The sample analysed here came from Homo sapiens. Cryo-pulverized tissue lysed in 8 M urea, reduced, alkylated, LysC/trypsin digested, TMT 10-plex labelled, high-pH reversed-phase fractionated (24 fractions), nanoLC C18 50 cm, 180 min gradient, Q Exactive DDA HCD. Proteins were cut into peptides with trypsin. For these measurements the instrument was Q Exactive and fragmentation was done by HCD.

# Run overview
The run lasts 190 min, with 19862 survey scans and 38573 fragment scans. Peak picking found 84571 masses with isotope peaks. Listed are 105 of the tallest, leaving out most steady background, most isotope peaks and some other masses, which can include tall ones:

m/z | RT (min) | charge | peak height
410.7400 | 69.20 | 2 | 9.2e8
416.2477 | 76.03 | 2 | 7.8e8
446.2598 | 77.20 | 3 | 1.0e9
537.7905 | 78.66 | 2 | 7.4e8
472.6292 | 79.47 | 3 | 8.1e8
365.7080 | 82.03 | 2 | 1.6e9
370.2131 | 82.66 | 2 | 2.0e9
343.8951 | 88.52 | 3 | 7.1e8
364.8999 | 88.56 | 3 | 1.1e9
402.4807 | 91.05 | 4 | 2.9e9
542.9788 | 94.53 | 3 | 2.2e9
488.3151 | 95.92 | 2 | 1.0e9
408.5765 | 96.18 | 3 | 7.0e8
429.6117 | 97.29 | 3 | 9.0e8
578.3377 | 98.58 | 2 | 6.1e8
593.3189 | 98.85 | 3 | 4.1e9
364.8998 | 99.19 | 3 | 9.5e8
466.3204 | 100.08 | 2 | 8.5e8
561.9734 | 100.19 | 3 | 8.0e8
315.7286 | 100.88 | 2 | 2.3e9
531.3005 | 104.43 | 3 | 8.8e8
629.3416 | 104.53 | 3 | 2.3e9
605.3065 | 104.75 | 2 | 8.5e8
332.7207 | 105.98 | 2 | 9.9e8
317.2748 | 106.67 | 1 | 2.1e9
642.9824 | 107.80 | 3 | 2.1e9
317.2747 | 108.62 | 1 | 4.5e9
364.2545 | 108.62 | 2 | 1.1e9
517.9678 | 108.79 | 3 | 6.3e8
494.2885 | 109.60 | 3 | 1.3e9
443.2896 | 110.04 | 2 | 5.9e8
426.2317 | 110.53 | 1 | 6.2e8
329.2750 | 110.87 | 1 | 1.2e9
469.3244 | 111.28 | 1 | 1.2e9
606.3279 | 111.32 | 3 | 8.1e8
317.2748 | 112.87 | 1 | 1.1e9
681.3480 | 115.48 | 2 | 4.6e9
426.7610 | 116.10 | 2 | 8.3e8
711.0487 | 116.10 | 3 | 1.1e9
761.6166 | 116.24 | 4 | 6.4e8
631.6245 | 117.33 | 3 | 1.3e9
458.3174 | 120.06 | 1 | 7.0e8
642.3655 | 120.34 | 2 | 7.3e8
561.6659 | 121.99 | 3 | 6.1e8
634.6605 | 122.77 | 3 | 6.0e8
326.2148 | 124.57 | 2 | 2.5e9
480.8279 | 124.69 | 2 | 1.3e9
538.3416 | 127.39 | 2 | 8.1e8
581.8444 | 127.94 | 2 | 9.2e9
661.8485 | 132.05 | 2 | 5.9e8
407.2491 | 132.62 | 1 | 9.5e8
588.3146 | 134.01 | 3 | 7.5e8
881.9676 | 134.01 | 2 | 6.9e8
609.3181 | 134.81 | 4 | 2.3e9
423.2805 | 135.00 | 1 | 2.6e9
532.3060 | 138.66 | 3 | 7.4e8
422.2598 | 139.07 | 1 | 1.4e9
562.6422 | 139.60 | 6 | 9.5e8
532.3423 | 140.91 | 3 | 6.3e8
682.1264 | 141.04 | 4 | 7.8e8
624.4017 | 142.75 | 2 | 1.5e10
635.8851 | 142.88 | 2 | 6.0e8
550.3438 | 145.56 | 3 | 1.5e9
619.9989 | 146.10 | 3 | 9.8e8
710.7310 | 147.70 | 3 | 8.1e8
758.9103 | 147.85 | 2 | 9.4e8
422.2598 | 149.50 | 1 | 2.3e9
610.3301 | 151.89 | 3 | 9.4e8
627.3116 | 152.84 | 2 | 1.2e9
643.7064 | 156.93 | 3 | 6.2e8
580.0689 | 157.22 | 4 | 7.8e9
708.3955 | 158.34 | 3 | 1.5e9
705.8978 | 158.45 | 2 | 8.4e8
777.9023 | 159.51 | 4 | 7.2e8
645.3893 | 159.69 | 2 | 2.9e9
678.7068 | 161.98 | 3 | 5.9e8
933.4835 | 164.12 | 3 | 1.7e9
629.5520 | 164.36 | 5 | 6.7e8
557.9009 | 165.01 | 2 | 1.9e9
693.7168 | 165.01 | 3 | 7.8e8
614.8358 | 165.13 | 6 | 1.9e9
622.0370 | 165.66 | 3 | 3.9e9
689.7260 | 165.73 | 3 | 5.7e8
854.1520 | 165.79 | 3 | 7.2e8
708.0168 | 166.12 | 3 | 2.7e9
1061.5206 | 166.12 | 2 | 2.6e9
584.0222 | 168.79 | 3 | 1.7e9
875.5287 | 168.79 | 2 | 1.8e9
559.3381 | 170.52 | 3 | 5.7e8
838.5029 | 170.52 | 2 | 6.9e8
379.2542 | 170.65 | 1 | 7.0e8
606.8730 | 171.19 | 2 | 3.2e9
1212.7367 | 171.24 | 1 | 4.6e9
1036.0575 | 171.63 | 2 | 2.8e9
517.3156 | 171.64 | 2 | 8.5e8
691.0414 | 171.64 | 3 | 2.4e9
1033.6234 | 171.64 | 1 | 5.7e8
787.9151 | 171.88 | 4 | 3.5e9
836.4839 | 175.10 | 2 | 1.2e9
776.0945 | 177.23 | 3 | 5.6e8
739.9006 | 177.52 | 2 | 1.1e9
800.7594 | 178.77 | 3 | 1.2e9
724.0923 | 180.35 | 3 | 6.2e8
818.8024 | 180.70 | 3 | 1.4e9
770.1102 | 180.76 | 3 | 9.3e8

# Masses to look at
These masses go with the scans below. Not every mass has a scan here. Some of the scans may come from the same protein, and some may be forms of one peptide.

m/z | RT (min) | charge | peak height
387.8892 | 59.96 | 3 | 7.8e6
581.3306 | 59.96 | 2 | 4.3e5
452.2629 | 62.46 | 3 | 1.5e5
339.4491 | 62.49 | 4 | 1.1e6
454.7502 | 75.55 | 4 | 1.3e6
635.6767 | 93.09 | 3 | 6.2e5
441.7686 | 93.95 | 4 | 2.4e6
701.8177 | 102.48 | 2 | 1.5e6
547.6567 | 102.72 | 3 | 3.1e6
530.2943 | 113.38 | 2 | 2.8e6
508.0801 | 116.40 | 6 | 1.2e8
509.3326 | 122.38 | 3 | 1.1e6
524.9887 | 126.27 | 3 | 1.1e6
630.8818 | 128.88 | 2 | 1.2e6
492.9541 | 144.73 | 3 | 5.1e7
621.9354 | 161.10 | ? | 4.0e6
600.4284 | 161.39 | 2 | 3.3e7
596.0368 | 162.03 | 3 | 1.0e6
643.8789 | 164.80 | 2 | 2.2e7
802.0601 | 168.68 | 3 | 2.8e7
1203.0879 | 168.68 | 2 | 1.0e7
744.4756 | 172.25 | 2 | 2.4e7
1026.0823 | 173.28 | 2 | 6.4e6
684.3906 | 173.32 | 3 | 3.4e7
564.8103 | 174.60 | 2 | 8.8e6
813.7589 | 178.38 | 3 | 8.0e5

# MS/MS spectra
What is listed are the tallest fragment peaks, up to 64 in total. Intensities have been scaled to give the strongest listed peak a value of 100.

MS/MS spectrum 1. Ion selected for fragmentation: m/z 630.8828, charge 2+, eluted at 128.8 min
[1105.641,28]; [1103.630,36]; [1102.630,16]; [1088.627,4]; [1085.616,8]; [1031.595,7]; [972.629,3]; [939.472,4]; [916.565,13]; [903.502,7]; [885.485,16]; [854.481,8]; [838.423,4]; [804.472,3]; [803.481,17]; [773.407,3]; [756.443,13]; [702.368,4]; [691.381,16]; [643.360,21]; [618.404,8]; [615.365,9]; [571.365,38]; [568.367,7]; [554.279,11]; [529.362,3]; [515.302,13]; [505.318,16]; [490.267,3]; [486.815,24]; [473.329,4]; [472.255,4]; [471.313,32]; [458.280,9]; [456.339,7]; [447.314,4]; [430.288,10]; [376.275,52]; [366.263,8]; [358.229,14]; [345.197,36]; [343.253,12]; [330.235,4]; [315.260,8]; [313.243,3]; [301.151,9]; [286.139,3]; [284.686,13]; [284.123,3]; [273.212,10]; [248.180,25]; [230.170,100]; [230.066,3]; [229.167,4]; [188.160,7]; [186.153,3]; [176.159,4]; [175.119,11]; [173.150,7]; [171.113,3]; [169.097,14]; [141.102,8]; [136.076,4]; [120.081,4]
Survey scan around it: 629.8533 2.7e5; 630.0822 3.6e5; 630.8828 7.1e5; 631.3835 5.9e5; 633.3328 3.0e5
Assigned peaks: 376.275 (y1); 505.318 (y2); 618.404 (y3); 803.481 (y5); 916.565 (y6); 345.197 (b1); 458.280 (b2); 515.302 (b3); 643.360 (b4); 756.443 (b5); 885.485 (b6); 430.288 (a2); 615.365 (a4); 230.170 (tag ion)
Peptide call: (+229.16)-DLGQLEK(+229.16), 0.99
Protein: Dystrophin (DMD, P11532)

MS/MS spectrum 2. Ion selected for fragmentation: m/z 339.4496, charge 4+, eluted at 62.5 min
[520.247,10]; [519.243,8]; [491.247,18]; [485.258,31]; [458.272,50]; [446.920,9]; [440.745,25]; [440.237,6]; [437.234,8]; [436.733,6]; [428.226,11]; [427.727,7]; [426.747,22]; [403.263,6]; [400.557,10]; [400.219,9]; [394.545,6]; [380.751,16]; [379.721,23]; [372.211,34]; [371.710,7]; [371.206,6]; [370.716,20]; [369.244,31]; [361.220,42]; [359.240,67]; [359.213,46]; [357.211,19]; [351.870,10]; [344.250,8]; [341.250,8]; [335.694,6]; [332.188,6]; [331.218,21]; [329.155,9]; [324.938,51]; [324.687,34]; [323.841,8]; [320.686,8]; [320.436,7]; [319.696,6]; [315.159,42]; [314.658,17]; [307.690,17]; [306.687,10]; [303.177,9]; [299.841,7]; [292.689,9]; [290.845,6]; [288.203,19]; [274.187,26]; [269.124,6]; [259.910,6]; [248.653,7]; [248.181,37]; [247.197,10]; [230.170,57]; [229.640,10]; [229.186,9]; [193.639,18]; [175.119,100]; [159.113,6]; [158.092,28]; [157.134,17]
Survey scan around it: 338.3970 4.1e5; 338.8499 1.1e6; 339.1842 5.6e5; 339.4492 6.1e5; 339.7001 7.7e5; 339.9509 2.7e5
Assigned peaks: 175.119 (y1); 274.187 (y2); 361.220 (y3); 458.272 (y4); 229.640 (y4^2+); 307.690 (y5^2+); 372.211 (y6^2+); 436.733 (y7^2+); 485.258 (y8^2+); 323.841 (y8^3+); 193.639 (b1^2+); 306.687 (b3^2+); 371.206 (b4^2+); 299.841 (b5^3+); 158.092 (y1-17); 427.727 (y7-18^2+); 440.745 (b5-17^2+); 230.170 (tag ion)
Peptide call: (+229.16)-RPEERPSVR, 0.99
Protein: Serine/threonine-protein kinase Nek4 (NEK4, P51957)

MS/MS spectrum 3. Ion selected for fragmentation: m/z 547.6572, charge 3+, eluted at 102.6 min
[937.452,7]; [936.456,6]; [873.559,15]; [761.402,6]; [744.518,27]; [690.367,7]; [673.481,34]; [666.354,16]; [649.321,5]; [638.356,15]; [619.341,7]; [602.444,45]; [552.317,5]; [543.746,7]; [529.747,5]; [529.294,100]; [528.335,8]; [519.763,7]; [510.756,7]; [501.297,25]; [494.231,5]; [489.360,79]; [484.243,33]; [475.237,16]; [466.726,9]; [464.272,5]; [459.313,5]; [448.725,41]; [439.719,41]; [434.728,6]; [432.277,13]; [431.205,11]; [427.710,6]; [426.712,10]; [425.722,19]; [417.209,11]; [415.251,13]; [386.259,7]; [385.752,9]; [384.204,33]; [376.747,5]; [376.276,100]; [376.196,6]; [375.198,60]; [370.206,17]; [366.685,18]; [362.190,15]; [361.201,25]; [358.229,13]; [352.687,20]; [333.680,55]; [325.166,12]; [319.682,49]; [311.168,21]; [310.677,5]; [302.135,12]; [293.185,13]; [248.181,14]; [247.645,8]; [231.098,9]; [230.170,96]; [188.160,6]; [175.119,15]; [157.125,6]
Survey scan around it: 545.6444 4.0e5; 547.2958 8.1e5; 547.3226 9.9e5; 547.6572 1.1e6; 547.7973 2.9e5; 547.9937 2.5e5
Assigned peaks: 376.276 (y1); 489.360 (y2); 602.444 (y3); 673.481 (y4); 744.518 (y5); 873.559 (y6); 358.229 (b1); 415.251 (b2); 529.294 (b3); 666.354 (b4); 333.680 (b4^2+); 384.204 (b5^2+); 448.725 (b6^2+); 484.243 (b7^2+); 519.763 (b8^2+); 649.321 (b4-17); 325.166 (b4-17^2+); 375.198 (b5-18^2+); 439.719 (b6-18^2+); 475.237 (b7-18^2+); 510.756 (b8-18^2+); 501.297 (a3); 638.356 (a4); 231.098 (internal-TE); 302.135 (internal-TEA); 230.170 (tag ion)
Peptide call: (+229.16)-QGNHTEAALLK(+229.16) isolated at M+1, 0.99
Protein: Inositol 1,4,5-trisphosphate-gated calcium channel ITPR2 (ITPR2, Q14571)

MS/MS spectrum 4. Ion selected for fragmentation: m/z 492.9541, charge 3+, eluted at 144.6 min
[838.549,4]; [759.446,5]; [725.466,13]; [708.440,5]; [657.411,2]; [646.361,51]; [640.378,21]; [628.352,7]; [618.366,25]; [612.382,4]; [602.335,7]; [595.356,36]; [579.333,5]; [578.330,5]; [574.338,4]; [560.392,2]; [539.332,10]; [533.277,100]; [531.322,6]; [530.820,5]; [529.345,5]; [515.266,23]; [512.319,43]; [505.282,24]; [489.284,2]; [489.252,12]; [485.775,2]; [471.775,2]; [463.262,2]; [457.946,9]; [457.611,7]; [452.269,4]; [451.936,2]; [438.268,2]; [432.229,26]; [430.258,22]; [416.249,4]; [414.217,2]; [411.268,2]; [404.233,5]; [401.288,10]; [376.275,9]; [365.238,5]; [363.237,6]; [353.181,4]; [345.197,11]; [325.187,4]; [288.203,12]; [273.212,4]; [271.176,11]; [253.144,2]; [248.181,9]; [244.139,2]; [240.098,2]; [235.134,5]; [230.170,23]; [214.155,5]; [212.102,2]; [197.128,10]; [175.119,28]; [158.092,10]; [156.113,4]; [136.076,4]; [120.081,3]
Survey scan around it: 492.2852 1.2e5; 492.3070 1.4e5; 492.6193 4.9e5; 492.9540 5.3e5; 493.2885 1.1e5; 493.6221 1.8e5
Assigned peaks: nothing assigned
Peptide call: unknown

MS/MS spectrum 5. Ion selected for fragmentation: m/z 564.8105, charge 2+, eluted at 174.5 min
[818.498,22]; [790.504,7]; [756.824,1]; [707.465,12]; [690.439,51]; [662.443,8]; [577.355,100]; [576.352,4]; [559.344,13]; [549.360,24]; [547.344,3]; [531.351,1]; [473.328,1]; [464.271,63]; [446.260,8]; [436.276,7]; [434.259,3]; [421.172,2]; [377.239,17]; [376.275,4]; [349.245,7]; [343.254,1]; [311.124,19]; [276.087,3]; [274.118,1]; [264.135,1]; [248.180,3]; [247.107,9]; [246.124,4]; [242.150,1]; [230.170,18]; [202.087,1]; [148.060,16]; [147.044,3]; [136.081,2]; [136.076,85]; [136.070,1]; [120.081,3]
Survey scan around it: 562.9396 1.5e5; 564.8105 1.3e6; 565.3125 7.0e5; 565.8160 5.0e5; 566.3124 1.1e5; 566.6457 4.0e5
Assigned peaks: 148.060 (y1); 311.124 (y2); 377.239 (b1); 464.271 (b2); 577.355 (b3); 690.439 (b4); 818.498 (b5); 421.172 (y3-18); 446.260 (b2-18); 559.344 (b3-18); 349.245 (a1); 436.276 (a2); 549.360 (a3); 662.443 (a4); 790.504 (a5); 242.150 (internal-LQ); 120.081 (F immonium); 136.076 (Y immonium); 230.170 (tag ion)
Peptide call: (+229.16)-FSLLQYE, 0.99
Protein: Adenine phosphoribosyltransferase (APRT, P07741)

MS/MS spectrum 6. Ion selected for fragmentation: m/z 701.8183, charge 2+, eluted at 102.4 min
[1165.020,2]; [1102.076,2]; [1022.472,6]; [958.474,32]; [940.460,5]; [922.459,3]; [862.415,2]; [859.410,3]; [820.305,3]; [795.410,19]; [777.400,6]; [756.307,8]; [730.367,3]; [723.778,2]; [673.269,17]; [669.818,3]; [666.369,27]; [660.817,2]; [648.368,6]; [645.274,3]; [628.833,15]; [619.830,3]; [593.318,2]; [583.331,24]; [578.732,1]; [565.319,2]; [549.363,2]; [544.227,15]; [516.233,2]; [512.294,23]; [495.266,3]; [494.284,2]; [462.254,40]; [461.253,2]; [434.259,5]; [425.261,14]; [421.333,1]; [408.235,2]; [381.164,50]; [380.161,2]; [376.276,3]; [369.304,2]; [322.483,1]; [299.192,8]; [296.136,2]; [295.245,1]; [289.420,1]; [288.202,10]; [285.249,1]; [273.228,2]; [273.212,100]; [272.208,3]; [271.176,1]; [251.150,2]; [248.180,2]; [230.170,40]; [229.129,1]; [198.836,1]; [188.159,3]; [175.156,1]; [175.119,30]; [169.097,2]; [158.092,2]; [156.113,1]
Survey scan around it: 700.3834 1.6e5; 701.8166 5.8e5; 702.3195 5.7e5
Assigned peaks: 175.119 (y1); 288.202 (y2); 425.261 (y3); 512.294 (y4); 583.331 (y5); 730.367 (y6); 859.410 (y7); 1022.472 (y8); 381.164 (b1); 544.227 (b2); 673.269 (b3); 820.305 (b4); 158.092 (y1-17); 271.176 (y2-17); 408.235 (y3-17); 494.284 (y4-18); 495.266 (y4-17); 565.319 (y5-18); 666.369 (y6-64); 795.410 (y7-64); 958.474 (y8-64); 756.307 (b4-64); 516.233 (a2); 645.274 (a3); 669.818 (prec-64^2+); 296.136 (internal-ASH); 230.170 (tag ion)
Peptide call: (+229.16)-C(+47.98)YEM(+15.99)ASHLR, 0.90
Protein: Profilin-1 (PFN1, P07737)

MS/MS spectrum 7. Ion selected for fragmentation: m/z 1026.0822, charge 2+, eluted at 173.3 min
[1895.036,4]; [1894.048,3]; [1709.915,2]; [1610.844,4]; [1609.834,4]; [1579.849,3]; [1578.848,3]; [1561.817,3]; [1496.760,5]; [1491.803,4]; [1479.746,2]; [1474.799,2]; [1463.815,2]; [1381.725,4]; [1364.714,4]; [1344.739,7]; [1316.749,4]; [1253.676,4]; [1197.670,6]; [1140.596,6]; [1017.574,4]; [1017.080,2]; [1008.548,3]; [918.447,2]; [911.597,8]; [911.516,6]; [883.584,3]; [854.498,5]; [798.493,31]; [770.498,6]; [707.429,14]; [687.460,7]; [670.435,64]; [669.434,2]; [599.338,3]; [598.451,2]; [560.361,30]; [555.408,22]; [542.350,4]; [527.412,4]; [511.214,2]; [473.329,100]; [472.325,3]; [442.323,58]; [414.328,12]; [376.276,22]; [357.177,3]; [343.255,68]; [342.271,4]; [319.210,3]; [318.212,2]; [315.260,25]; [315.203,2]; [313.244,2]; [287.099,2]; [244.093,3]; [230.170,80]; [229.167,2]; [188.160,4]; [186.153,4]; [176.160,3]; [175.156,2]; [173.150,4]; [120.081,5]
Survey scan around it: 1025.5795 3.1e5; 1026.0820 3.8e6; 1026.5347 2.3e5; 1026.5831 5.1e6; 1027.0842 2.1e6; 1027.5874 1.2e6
Assigned peaks: 376.276 (y1); 473.329 (y2); 560.361 (y3); 707.429 (y4); 854.498 (y5); 911.516 (y6); 1140.596 (y8); 1253.676 (y9); 1381.725 (y10); 1496.760 (y11); 1609.834 (y12); 343.255 (b1); 442.323 (b2); 555.408 (b3); 670.435 (b4); 798.493 (b5); 1197.670 (b9); 1344.739 (b10); 1491.803 (b11); 1578.848 (b12); 542.350 (y3-18); 1364.714 (y10-17); 1479.746 (y11-17); 1561.817 (b12-17); 315.260 (a1); 414.328 (a2); 527.412 (a3); 770.498 (a5); 1316.749 (a10); 1463.815 (a11); 1017.080 (prec-18^2+); 1017.574 (prec-17^2+); 244.093 (internal-DQ); 287.099 (internal-DNG); 357.177 (internal-IDQ); 120.081 (F immonium); 230.170 (tag ion); 1579.849 (b12 isotope); 1610.844 (y12 isotope)
Peptide call: (+229.16)-LVIDQIDNGFFSPK(+229.16), 0.99
Protein: Glycogen phosphorylase, liver form (PYGL, P06737)

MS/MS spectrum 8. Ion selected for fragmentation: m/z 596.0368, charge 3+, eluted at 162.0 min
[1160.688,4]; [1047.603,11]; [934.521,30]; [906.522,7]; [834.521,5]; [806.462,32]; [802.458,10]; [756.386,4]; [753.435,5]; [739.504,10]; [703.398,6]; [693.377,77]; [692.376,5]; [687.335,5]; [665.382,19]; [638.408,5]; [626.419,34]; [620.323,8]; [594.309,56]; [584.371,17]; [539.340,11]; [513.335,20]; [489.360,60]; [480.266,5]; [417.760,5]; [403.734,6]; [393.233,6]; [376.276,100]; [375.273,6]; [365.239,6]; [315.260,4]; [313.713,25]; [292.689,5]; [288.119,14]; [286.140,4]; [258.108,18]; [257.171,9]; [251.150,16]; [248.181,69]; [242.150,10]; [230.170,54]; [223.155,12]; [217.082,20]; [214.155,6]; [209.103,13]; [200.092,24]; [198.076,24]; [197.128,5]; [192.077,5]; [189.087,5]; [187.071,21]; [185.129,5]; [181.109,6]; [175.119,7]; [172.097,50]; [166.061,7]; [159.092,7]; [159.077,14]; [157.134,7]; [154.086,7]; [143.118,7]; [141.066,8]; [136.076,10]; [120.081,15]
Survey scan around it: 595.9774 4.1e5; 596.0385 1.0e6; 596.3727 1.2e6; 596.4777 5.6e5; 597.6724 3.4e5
Assigned peaks: 376.276 (y1); 489.360 (y2); 626.419 (y3); 313.713 (y3^2+); 739.504 (y4); 393.233 (b1); 480.266 (b2); 594.309 (b3); 693.377 (b4); 806.462 (b5); 934.521 (b6); 1047.603 (b7); 1160.688 (b8); 365.239 (a1); 665.382 (a4); 906.522 (a6); 214.155 (internal-IQ-28); 223.155 (internal-LH-28); 242.150 (internal-IQ); 251.150 (internal-LH); 136.076 (Y immonium); 230.170 (tag ion)
Peptide call: (+229.16)-YSNVIQLLHIK(+229.16), 0.99
Protein: Inositol 1,4,5-trisphosphate-gated calcium channel ITPR2 (ITPR2, Q14571)

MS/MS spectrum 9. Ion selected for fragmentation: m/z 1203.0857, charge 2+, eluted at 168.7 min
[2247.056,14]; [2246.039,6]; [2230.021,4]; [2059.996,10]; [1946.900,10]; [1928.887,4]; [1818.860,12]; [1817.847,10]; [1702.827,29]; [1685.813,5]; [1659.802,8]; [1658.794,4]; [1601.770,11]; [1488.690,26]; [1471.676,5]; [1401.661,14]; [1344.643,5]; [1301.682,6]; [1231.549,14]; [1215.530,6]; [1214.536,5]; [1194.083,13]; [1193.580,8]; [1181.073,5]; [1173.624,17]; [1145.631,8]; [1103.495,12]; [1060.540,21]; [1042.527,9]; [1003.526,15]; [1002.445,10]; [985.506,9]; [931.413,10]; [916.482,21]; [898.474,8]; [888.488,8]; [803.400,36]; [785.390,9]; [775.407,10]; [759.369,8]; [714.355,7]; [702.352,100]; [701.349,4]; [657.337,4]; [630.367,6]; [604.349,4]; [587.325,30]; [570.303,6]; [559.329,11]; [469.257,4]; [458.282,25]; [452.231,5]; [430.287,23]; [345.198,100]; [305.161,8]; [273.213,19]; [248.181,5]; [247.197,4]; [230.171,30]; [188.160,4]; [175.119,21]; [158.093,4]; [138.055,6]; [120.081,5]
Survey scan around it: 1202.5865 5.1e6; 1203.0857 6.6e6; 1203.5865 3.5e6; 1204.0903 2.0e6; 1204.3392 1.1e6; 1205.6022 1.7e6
Assigned peaks: 175.119 (y1); 469.257 (y3); 570.303 (y4); 657.337 (y5); 714.355 (y6); 931.413 (y8); 1002.445 (y9); 1103.495 (y10); 1231.549 (y11); 1344.643 (y12); 1401.661 (y13); 1488.690 (y14); 1601.770 (y15); 1702.827 (y16); 1817.847 (y17); 1946.900 (y18); 2059.996 (y19); 345.198 (b1); 458.282 (b2); 587.325 (b3); 702.352 (b4); 803.400 (b5); 916.482 (b6); 1003.526 (b7); 1060.540 (b8); 1173.624 (b9); 1301.682 (b10); 158.093 (y1-17); 305.161 (y2-17); 452.231 (y3-17); 1214.536 (y11-17); 1471.676 (y14-17); 1685.813 (y16-17); 1928.887 (y18-18); 785.390 (b5-18); 898.474 (b6-18); 985.506 (b7-18); 1042.527 (b8-18); 430.287 (a2); 559.329 (a3); 775.407 (a5); 888.488 (a6); 1145.631 (a9); 1193.580 (prec-18^2+); 1194.083 (prec-17^2+); 120.081 (F immonium); 230.171 (tag ion); 1215.530 (y11-17 isotope); 1818.860 (y17 isotope)
Peptide call: (+229.16)-DIEDTLSGIQTAGC(+57.02)GSTFFR isolated at M+1, 0.99
Protein: Calcium uptake protein 2, mitochondrial (MICU2, Q8IYU8)

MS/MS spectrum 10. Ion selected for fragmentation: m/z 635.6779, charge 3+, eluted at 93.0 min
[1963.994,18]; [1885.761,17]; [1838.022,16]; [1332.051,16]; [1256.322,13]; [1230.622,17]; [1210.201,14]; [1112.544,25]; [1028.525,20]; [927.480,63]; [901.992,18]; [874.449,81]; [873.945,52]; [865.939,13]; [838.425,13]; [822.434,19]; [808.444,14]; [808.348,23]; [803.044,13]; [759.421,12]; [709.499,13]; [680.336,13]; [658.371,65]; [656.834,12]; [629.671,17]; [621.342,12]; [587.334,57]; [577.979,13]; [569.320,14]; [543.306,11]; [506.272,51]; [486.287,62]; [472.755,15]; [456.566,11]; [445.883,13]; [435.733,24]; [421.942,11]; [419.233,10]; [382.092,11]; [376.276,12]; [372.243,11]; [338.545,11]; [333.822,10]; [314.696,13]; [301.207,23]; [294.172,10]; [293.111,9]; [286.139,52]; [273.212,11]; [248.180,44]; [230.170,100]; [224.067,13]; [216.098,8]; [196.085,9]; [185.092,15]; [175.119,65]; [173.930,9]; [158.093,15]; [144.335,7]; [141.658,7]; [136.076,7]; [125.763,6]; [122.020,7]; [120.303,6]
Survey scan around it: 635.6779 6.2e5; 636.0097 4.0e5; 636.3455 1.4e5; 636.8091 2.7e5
Assigned peaks: 175.119 (y1); 506.272 (y4); 472.755 (y8^2+); 301.207 (b1); 372.243 (b2); 486.287 (b3); 587.334 (b4); 658.371 (b5); 759.421 (b6); 822.434 (b14^2+); 158.093 (y1-17); 435.733 (y7-17^2+); 927.480 (y8-17); 1028.525 (y9-17); 1230.622 (y11-17); 569.320 (b4-18); 273.212 (a1); 629.671 (prec-18^3+); 216.098 (internal-NT); 230.170 (tag ion)
Peptide call: (+229.16)-AANTATTTGPRQPFSR, 0.98
Protein: Centrosomal protein of 170 kDa protein B (CEP170B, Q9Y4F5)

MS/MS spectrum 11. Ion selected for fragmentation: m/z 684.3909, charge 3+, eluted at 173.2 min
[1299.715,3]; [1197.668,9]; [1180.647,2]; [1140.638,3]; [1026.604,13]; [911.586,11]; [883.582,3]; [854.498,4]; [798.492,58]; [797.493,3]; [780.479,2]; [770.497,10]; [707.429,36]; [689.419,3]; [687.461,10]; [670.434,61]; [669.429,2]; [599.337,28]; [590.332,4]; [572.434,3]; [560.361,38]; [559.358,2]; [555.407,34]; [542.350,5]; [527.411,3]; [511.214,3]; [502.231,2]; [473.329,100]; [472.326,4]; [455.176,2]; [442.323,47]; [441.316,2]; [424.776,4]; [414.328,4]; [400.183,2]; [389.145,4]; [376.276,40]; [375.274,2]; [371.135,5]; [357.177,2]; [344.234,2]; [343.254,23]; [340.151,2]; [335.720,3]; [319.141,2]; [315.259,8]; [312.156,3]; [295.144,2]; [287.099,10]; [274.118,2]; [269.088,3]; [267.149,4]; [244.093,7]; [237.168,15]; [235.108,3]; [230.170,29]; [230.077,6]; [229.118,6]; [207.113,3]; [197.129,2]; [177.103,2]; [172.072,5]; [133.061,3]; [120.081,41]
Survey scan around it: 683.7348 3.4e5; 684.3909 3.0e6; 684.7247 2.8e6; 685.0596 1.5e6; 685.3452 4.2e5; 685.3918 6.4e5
The same neutral mass as scan 7, at another charge and at about the same time. Shared peaks include scan 7's b4, b5, b9, y1, y2, y3, y4 and y5.
Assigned peaks: 376.276 (y1); 473.329 (y2); 237.168 (y2^2+); 560.361 (y3); 707.429 (y4); 854.498 (y5); 343.254 (b1); 442.323 (b2); 555.407 (b3); 670.434 (b4); 798.492 (b5); 1026.604 (b7); 1140.638 (b8); 1197.668 (b9); 542.350 (y3-18); 689.419 (y4-18); 780.479 (b5-18); 1180.647 (b9-17); 315.259 (a1); 414.328 (a2); 527.411 (a3); 770.497 (a5); 172.072 (internal-NG); 207.113 (internal-FS-28); 229.118 (internal-ID); 230.077 (internal-DN); 235.108 (internal-FS); 244.093 (internal-DQ); 267.149 (internal-FF-28); 287.099 (internal-DNG); 295.144 (internal-FF); 319.141 (internal-NGF); 357.177 (internal-IDQ); 400.183 (internal-IDNG); 120.081 (F immonium); 230.170 (tag ion)
Peptide call: (+229.16)-LVIDQIDNGFFSPK(+229.16), 0.99
Protein: Glycogen phosphorylase, liver form (PYGL, P06737)

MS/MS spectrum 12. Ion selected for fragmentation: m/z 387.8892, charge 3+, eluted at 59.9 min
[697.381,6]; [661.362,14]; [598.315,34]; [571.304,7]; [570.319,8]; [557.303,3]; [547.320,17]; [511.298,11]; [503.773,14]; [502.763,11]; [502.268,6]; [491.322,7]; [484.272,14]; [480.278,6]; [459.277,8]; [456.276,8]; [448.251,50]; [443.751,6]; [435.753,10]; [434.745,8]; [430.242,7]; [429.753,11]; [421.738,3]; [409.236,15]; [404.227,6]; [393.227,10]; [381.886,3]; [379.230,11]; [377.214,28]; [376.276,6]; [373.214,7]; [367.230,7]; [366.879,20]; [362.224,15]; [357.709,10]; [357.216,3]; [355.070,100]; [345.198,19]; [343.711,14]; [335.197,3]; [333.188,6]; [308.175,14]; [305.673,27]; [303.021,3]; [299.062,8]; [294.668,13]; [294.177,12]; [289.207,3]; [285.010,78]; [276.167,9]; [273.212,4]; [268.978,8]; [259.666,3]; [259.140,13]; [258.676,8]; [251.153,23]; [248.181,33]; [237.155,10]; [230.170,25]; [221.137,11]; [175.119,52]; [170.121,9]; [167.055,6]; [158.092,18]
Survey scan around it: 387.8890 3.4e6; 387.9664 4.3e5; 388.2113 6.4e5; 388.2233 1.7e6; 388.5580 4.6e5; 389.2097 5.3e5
Assigned peaks: 175.119 (y1); 276.167 (y2); 377.214 (y3); 448.251 (y4); 547.320 (y5); 661.362 (y6); 409.236 (y7^2+); 345.198 (b1); 251.153 (b2^2+); 308.175 (b3^2+); 357.709 (b4^2+); 393.227 (b5^2+); 443.751 (b6^2+); 158.092 (y1-17); 259.140 (y2-17); 430.242 (y4-18); 484.272 (b2-17); 598.315 (b3-17); 697.381 (b4-17); 434.745 (b6-18^2+); 381.886 (prec-18^3+); 230.170 (tag ion)
Peptide call: (+229.16)-DRNVATTR, 0.99
Protein: Glycogen phosphorylase, liver form (PYGL, P06737)

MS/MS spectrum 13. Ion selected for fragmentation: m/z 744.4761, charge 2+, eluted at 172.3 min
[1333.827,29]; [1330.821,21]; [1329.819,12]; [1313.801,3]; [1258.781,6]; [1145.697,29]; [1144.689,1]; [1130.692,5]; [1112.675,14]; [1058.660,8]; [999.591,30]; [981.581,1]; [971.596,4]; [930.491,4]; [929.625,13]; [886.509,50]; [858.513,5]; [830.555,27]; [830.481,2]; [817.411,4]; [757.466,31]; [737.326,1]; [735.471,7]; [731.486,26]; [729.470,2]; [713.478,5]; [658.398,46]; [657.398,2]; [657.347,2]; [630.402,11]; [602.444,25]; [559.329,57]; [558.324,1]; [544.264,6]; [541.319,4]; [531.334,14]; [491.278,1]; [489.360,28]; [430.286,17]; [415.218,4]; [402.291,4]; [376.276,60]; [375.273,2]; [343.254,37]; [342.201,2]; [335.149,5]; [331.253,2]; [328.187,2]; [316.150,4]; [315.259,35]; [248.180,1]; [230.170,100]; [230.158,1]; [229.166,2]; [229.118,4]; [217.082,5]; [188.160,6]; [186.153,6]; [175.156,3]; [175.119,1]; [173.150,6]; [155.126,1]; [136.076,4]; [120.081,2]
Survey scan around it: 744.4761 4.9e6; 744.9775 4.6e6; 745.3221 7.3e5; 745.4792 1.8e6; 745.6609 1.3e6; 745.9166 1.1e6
Assigned peaks: 376.276 (y1); 489.360 (y2); 602.444 (y3); 731.486 (y4); 830.555 (y5); 929.625 (y6); 1058.660 (y7); 1145.697 (y8); 343.254 (b1); 430.286 (b2); 559.329 (b3); 658.398 (b4); 757.466 (b5); 886.509 (b6); 999.591 (b7); 1112.675 (b8); 713.478 (y4-18); 541.319 (b3-18); 981.581 (b7-18); 315.259 (a1); 402.291 (a2); 531.334 (a3); 630.402 (a4); 729.470 (a5); 858.513 (a6); 971.596 (a7); 735.471 (prec-18^2+); 217.082 (internal-SE); 229.118 (internal-EV); 316.150 (internal-SEV); 328.187 (internal-EVV); 342.201 (internal-VEL); 415.218 (internal-SEVV); 230.170 (tag ion)
Peptide call: (+229.16)-ISEVVELLK(+229.16), 0.99
Protein: DNA mismatch repair protein Msh6 (MSH6, P52701)

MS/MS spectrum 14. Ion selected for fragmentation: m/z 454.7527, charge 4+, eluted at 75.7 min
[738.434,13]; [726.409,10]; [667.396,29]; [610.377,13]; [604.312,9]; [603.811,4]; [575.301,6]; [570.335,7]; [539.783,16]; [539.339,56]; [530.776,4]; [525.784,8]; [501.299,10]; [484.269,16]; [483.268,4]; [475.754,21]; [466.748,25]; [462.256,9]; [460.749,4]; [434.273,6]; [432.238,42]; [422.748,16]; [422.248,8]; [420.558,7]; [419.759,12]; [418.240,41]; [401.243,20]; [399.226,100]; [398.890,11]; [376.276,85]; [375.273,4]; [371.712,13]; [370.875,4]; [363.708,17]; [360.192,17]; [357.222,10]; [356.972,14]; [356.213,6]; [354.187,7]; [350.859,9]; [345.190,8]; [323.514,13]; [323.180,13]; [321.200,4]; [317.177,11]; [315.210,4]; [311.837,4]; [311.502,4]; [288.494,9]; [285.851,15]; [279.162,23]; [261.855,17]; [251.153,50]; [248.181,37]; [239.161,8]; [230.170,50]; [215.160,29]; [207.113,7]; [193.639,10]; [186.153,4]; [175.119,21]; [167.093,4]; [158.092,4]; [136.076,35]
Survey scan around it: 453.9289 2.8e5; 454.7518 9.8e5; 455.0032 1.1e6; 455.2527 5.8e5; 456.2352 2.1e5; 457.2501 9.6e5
Assigned peaks: 376.276 (y1); 539.339 (y2); 610.377 (y3); 667.396 (y4); 738.434 (y5); 193.639 (b1^2+); 501.299 (b2); 251.153 (b2^2+); 726.409 (b5); 363.708 (b5^2+); 432.238 (b6^2+); 288.494 (b6^3+); 475.754 (b7^2+); 539.783 (b8^2+); 360.192 (b8^3+); 575.301 (b9^2+); 603.811 (b10^2+); 484.269 (b2-17); 466.748 (b7-18^2+); 530.776 (b8-18^2+); 136.076 (Y immonium); 230.170 (tag ion)
Peptide call: (+229.16)-RDPAGHSQAGAYK(+229.16), 0.99
Protein: Isoform 2 of D-glutamate cyclase, mitochondrial (DGLUCY, Q7Z3D6-2) (or a close relative)

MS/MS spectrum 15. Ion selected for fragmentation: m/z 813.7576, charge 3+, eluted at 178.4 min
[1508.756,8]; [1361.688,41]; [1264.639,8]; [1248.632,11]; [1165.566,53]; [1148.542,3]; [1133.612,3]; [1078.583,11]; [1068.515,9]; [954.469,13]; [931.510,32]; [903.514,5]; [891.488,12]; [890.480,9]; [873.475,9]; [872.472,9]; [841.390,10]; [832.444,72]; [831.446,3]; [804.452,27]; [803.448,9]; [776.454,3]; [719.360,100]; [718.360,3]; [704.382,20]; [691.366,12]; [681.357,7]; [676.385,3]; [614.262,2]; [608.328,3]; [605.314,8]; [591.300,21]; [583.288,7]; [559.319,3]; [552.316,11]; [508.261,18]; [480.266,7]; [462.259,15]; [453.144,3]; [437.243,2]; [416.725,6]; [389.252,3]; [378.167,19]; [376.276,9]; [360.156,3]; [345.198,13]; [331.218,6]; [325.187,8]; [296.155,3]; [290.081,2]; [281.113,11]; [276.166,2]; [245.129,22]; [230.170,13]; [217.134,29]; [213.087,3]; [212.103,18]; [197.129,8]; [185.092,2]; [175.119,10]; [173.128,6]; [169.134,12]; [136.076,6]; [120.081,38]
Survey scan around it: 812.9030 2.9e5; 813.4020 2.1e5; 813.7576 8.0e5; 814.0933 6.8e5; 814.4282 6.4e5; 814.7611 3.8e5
Assigned peaks: 175.119 (y1); 276.166 (y2); 389.252 (y3); 552.316 (y4); 681.357 (y5); 841.390 (y6); 954.469 (y7); 1068.515 (y8); 1165.566 (y9); 583.288 (y9^2+); 1264.639 (y10); 1361.688 (y11); 1508.756 (y12); 331.218 (b1); 462.259 (b2); 591.300 (b3); 719.360 (b4); 832.444 (b5); 931.510 (b6); 1078.583 (b7); 1148.542 (y9-17); 691.366 (a4); 804.452 (a5); 903.514 (a6); 169.134 (internal-PV-28); 197.129 (internal-PV); 212.103 (internal-PN); 217.134 (internal-FP-28); 245.129 (internal-FP); 290.081 (internal-C(+57.02)E); 325.187 (internal-PNI); 453.144 (internal-C(+57.02)EY); 614.262 (internal-PNIC(+57.02)E); 120.081 (F immonium); 136.076 (Y immonium); 230.170 (tag ion)
Peptide call: (+229.16)-TMEQIVFPVPNIC(+57.02)EYLTR, 0.99
Protein: Inositol 1,4,5-trisphosphate-gated calcium channel ITPR2 (ITPR2, Q14571)

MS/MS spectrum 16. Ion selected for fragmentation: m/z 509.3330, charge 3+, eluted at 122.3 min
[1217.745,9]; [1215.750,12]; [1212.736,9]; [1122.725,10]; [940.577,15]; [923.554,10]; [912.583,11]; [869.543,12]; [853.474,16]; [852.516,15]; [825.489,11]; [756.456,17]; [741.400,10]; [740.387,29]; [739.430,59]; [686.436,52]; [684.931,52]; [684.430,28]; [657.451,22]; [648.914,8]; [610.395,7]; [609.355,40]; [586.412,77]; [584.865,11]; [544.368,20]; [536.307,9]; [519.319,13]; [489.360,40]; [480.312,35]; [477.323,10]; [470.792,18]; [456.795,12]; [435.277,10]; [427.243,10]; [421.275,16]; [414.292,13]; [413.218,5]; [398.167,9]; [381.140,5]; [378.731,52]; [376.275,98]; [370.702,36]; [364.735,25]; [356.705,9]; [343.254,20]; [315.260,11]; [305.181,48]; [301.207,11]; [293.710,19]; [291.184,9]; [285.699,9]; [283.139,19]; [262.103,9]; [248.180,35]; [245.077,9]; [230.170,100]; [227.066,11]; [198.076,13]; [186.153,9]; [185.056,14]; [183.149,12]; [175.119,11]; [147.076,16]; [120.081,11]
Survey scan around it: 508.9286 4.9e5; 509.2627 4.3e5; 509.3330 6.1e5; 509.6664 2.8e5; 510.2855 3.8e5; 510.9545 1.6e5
Assigned peaks: 376.275 (y1); 489.360 (y2); 586.412 (y3); 293.710 (y3^2+); 657.451 (y4); 301.207 (b1); 414.292 (b2); 285.699 (b3^2+); 756.456 (b5); 378.731 (b5^2+); 869.543 (b6); 435.277 (b6^2+); 940.577 (b7); 470.792 (b7^2+); 519.319 (b8^2+); 739.430 (b5-17); 852.516 (b6-17); 923.554 (b7-17); 912.583 (a7); 230.170 (tag ion)
Peptide call: (+229.16)-ALRGEIAPLK(+229.16), 0.99
Protein: Dystrophin (DMD, P11532)

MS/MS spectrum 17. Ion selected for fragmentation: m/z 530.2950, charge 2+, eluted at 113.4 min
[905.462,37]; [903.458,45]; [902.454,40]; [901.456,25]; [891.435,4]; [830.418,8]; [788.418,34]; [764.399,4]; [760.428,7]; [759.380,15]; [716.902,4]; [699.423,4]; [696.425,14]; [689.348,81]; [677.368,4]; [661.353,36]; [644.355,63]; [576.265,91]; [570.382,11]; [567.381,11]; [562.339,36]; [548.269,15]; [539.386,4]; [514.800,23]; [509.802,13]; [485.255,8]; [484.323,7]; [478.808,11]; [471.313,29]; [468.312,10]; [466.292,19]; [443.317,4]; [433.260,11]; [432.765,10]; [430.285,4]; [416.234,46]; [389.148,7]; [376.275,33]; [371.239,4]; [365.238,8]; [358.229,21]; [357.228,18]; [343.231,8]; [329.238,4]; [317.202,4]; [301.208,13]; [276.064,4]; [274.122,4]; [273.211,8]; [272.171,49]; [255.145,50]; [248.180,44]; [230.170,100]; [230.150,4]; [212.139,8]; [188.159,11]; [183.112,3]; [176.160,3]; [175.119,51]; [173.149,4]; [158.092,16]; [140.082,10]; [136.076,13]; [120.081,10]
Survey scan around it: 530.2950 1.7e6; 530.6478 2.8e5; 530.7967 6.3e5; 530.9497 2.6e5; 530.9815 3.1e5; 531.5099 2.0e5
Assigned peaks: 175.119 (y1); 272.171 (y2); 371.239 (y3); 484.323 (y4); 644.355 (y5); 759.380 (y6); 301.208 (b1); 416.234 (b2); 576.265 (b3); 689.348 (b4); 788.418 (b5); 158.092 (y1-17); 255.145 (y2-17); 273.211 (a1); 548.269 (a3); 661.353 (a4); 274.122 (internal-C(+57.02)L); 276.064 (internal-DC(+57.02)); 389.148 (internal-DC(+57.02)L); 230.170 (tag ion)
Peptide call: (+229.16)-ADC(+57.02)LVPR, 0.99
Protein: Inositol 1,4,5-trisphosphate-gated calcium channel ITPR2 (ITPR2, Q14571)

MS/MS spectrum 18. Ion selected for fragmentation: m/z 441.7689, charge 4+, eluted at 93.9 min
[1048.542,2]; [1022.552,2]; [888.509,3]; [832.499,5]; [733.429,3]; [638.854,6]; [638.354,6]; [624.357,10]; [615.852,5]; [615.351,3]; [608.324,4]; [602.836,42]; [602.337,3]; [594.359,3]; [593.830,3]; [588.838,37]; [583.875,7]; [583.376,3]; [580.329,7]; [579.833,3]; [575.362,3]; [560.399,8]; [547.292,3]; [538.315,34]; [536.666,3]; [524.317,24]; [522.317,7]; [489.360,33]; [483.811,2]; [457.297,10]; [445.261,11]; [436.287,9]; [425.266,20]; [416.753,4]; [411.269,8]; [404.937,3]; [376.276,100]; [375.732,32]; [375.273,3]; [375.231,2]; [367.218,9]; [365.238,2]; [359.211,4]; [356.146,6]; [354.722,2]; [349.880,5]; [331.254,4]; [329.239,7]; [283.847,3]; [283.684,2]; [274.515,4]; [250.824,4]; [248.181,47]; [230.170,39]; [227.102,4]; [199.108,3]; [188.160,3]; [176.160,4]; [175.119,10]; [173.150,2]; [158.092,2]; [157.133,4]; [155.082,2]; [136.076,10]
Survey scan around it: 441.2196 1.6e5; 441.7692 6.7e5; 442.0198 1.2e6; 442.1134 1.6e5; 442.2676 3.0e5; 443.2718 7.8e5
Assigned peaks: 376.276 (y1); 489.360 (y2); 560.399 (y3); 329.239 (b1); 457.297 (b2); 594.359 (b3); 375.732 (b4^2+); 250.824 (b4^3+); 425.266 (b5^2+); 283.847 (b5^3+); 538.315 (b7^2+); 359.211 (b7^3+); 602.836 (b8^2+); 638.354 (b9^2+); 733.429 (b4-17); 367.218 (b4-17^2+); 832.499 (b5-17); 416.753 (b5-17^2+); 593.830 (b8-18^2+); 199.108 (internal-PE-28); 227.102 (internal-PE); 356.146 (internal-PEE); 230.170 (tag ion); 638.854 (b9^2+ isotope)
Peptide call: (+229.16)-VQHRVPEEALK(+229.16), 0.99
Protein: Centrosomal protein of 170 kDa protein B (CEP170B, Q9Y4F5)

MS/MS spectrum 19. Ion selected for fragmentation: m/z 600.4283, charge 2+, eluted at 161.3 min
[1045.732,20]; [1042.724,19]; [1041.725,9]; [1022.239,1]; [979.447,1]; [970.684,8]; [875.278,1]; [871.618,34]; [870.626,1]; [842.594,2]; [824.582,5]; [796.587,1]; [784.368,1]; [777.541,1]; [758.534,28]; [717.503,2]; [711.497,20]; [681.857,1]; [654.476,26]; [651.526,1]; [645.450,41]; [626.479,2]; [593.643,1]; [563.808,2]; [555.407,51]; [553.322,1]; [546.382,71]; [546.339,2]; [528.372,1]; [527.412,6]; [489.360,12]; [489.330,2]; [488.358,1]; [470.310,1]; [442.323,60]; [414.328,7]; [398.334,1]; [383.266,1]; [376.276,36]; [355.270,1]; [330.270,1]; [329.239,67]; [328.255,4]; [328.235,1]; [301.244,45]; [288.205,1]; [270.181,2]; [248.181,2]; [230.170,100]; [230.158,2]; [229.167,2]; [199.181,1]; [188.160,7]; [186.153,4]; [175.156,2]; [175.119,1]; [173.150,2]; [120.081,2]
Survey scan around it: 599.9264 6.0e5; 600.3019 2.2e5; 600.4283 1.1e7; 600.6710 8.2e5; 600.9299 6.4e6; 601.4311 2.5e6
Assigned peaks: 376.276 (y1); 489.360 (y2); 546.382 (y3); 645.450 (y4); 758.534 (y5); 871.618 (y6); 329.239 (b1); 442.323 (b2); 555.407 (b3); 654.476 (b4); 711.497 (b5); 824.582 (b6); 528.372 (y3-18); 301.244 (a1); 414.328 (a2); 527.412 (a3); 626.479 (a4); 796.587 (a6); 270.181 (internal-LVG); 383.266 (internal-LLVG); 230.170 (tag ion)
Peptide call: (+229.16)-VLLVGLK(+229.16), 0.99
Protein: SUMO-activating enzyme subunit 1 (SAE1, Q9UBE0)

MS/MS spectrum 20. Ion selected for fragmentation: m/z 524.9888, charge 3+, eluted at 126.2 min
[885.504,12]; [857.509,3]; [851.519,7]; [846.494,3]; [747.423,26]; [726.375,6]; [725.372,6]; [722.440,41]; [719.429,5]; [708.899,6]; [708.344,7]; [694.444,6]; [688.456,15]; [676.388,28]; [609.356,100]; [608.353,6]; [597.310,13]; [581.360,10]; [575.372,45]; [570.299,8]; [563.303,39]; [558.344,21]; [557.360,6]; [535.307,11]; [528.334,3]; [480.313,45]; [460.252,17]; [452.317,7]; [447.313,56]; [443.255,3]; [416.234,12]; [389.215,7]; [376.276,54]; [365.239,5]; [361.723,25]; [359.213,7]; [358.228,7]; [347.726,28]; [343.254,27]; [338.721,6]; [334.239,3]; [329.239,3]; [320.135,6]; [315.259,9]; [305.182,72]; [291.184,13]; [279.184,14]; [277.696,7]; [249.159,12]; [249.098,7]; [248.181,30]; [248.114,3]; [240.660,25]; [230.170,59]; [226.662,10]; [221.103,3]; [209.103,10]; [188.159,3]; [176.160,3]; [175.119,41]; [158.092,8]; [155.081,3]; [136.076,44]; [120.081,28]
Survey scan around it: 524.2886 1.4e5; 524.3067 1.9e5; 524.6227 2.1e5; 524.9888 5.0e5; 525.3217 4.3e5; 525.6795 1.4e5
Assigned peaks: 376.276 (y1); 447.313 (y2); 575.372 (y3); 688.456 (y4); 851.519 (y5); 343.254 (b1); 480.313 (b2); 240.660 (b2^2+); 609.356 (b3); 305.182 (b3^2+); 722.440 (b4); 361.723 (b4^2+); 885.504 (b5); 443.255 (b5^2+); 557.360 (y3-18); 558.344 (y3-17); 315.259 (a1); 452.317 (a2); 581.360 (a3); 694.444 (a4); 857.509 (a5); 136.076 (Y immonium); 230.170 (tag ion)
Peptide call: (+229.16)-LHEIYIQAK(+229.16), 0.99
Protein: Protocadherin gamma-C3 (PCDHGC3, Q9UN70)
Looks chimeric with: (+229.16)-EGFLAVQHAVDR, 3+, precursor 524.29. Ions: 175.119 (y1); 389.215 (y3); 416.234 (b2); 460.252 (y4); 563.303 (b3); 597.310 (y5); 676.388 (b4); 725.372 (y6); 747.423 (b5); 846.494 (b6)

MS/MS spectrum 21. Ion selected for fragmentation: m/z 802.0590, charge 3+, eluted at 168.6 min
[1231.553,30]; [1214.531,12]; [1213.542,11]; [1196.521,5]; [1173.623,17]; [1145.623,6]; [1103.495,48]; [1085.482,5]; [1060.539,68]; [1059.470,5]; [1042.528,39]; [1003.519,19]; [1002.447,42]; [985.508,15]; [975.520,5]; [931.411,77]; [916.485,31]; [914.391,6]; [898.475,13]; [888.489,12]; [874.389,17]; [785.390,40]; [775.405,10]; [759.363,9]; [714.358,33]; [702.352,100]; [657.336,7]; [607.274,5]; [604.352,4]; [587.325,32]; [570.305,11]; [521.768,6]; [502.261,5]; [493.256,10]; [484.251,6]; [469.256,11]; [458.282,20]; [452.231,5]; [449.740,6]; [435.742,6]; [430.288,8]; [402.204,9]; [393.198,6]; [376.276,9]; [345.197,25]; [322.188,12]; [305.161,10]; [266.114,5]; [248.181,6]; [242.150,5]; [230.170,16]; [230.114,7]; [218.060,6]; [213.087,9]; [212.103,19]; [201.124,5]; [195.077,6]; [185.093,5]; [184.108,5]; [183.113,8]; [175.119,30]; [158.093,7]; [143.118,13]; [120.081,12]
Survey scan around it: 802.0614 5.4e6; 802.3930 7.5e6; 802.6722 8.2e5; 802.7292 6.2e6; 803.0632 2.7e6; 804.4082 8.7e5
Assigned peaks: 175.119 (y1); 322.188 (y2); 469.256 (y3); 570.305 (y4); 657.336 (y5); 714.358 (y6); 874.389 (y7); 931.411 (y8); 1002.447 (y9); 1103.495 (y10); 1231.553 (y11); 345.197 (b1); 458.282 (b2); 587.325 (b3); 702.352 (b4); 916.485 (b6); 1003.519 (b7); 1060.539 (b8); 1173.623 (b9); 158.093 (y1-17); 305.161 (y2-17); 452.231 (y3-17); 914.391 (y8-17); 1085.482 (y10-18); 1213.542 (y11-18); 1214.531 (y11-17); 607.274 (y11-18^2+); 785.390 (b5-18); 898.475 (b6-18); 985.508 (b7-18); 1042.528 (b8-18); 430.288 (a2); 888.489 (a6); 975.520 (a7); 1145.623 (a9); 183.113 (internal-LS-18); 201.124 (internal-LS); 212.103 (internal-QT-18); 218.060 (internal-GC(+57.02)); 230.114 (internal-QT); 242.150 (internal-IQ); 120.081 (F immonium); 230.170 (tag ion)
Peptide call: (+229.16)-DIEDTLSGIQTAGC(+57.02)GSTFFR, 0.99
Protein: Calcium uptake protein 2, mitochondrial (MICU2, Q8IYU8)

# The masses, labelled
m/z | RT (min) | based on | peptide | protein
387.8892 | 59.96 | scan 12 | (+229.16)-DRNVATTR | PYGL
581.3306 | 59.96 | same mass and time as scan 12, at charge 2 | (+229.16)-DRNVATTR | PYGL
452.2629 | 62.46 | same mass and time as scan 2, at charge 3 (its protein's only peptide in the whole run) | (+229.16)-RPEERPSVR | NEK4 (rests on one peptide)
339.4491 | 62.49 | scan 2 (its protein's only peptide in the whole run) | (+229.16)-RPEERPSVR | NEK4 (rests on one peptide)
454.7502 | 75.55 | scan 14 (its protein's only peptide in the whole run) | (+229.16)-RDPAGHSQAGAYK(+229.16) | DGLUCY (or a close relative) (rests on one peptide)
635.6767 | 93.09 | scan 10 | (+229.16)-AANTATTTGPRQPFSR | CEP170B
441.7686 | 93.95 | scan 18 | (+229.16)-VQHRVPEEALK(+229.16) | CEP170B
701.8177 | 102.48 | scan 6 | (+229.16)-C(+47.98)YEM(+15.99)ASHLR | PFN1
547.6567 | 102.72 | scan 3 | (+229.16)-QGNHTEAALLK(+229.16) isolated at M+1 | ITPR2
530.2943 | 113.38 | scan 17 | (+229.16)-ADC(+57.02)LVPR | ITPR2
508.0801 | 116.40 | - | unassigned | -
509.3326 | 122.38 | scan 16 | (+229.16)-ALRGEIAPLK(+229.16) | DMD
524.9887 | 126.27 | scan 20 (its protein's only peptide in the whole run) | (+229.16)-LHEIYIQAK(+229.16) | PCDHGC3 (rests on one peptide)
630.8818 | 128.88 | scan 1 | (+229.16)-DLGQLEK(+229.16) | DMD
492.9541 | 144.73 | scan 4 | unassigned | -
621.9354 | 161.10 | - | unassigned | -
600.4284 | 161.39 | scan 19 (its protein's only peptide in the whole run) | (+229.16)-VLLVGLK(+229.16) | SAE1 (rests on one peptide)
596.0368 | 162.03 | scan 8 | (+229.16)-YSNVIQLLHIK(+229.16) | ITPR2
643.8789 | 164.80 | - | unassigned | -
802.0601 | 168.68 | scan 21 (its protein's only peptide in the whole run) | (+229.16)-DIEDTLSGIQTAGC(+57.02)GSTFFR | MICU2 (rests on one peptide)
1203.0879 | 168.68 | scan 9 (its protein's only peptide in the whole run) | (+229.16)-DIEDTLSGIQTAGC(+57.02)GSTFFR isolated at M+1 | MICU2 (rests on one peptide)
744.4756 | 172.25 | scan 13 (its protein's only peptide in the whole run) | (+229.16)-ISEVVELLK(+229.16) | MSH6 (rests on one peptide)
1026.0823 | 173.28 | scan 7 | (+229.16)-LVIDQIDNGFFSPK(+229.16) | PYGL
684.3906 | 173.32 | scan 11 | (+229.16)-LVIDQIDNGFFSPK(+229.16) | PYGL
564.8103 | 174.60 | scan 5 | (+229.16)-FSLLQYE | APRT
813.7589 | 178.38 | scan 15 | (+229.16)-TMEQIVFPVPNIC(+57.02)EYLTR | ITPR2

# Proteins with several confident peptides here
- Scans 1 and 16: 2 peptides of Dystrophin (DMD, P11532). These scans cover residues 2322-2328 and 2980-2989 of its 3685 residues.
- Scans 3, 8, 15 and 17: 4 peptides of Inositol 1,4,5-trisphosphate-gated calcium channel ITPR2 (ITPR2, Q14571). These scans cover residues 80-90, 117-127, 377-383 and 2157-2174 of its 2701 residues.
- Scans 7, 11 and 12: 2 peptides of Glycogen phosphorylase, liver form (PYGL, P06737). These scans cover residues 43-50 and 741-754 of its 847 residues.
- Scans 10 and 18: 2 peptides of Centrosomal protein of 170 kDa protein B (CEP170B, Q9Y4F5). These scans cover residues 101-111 and 1221-1236 of its 1589 residues.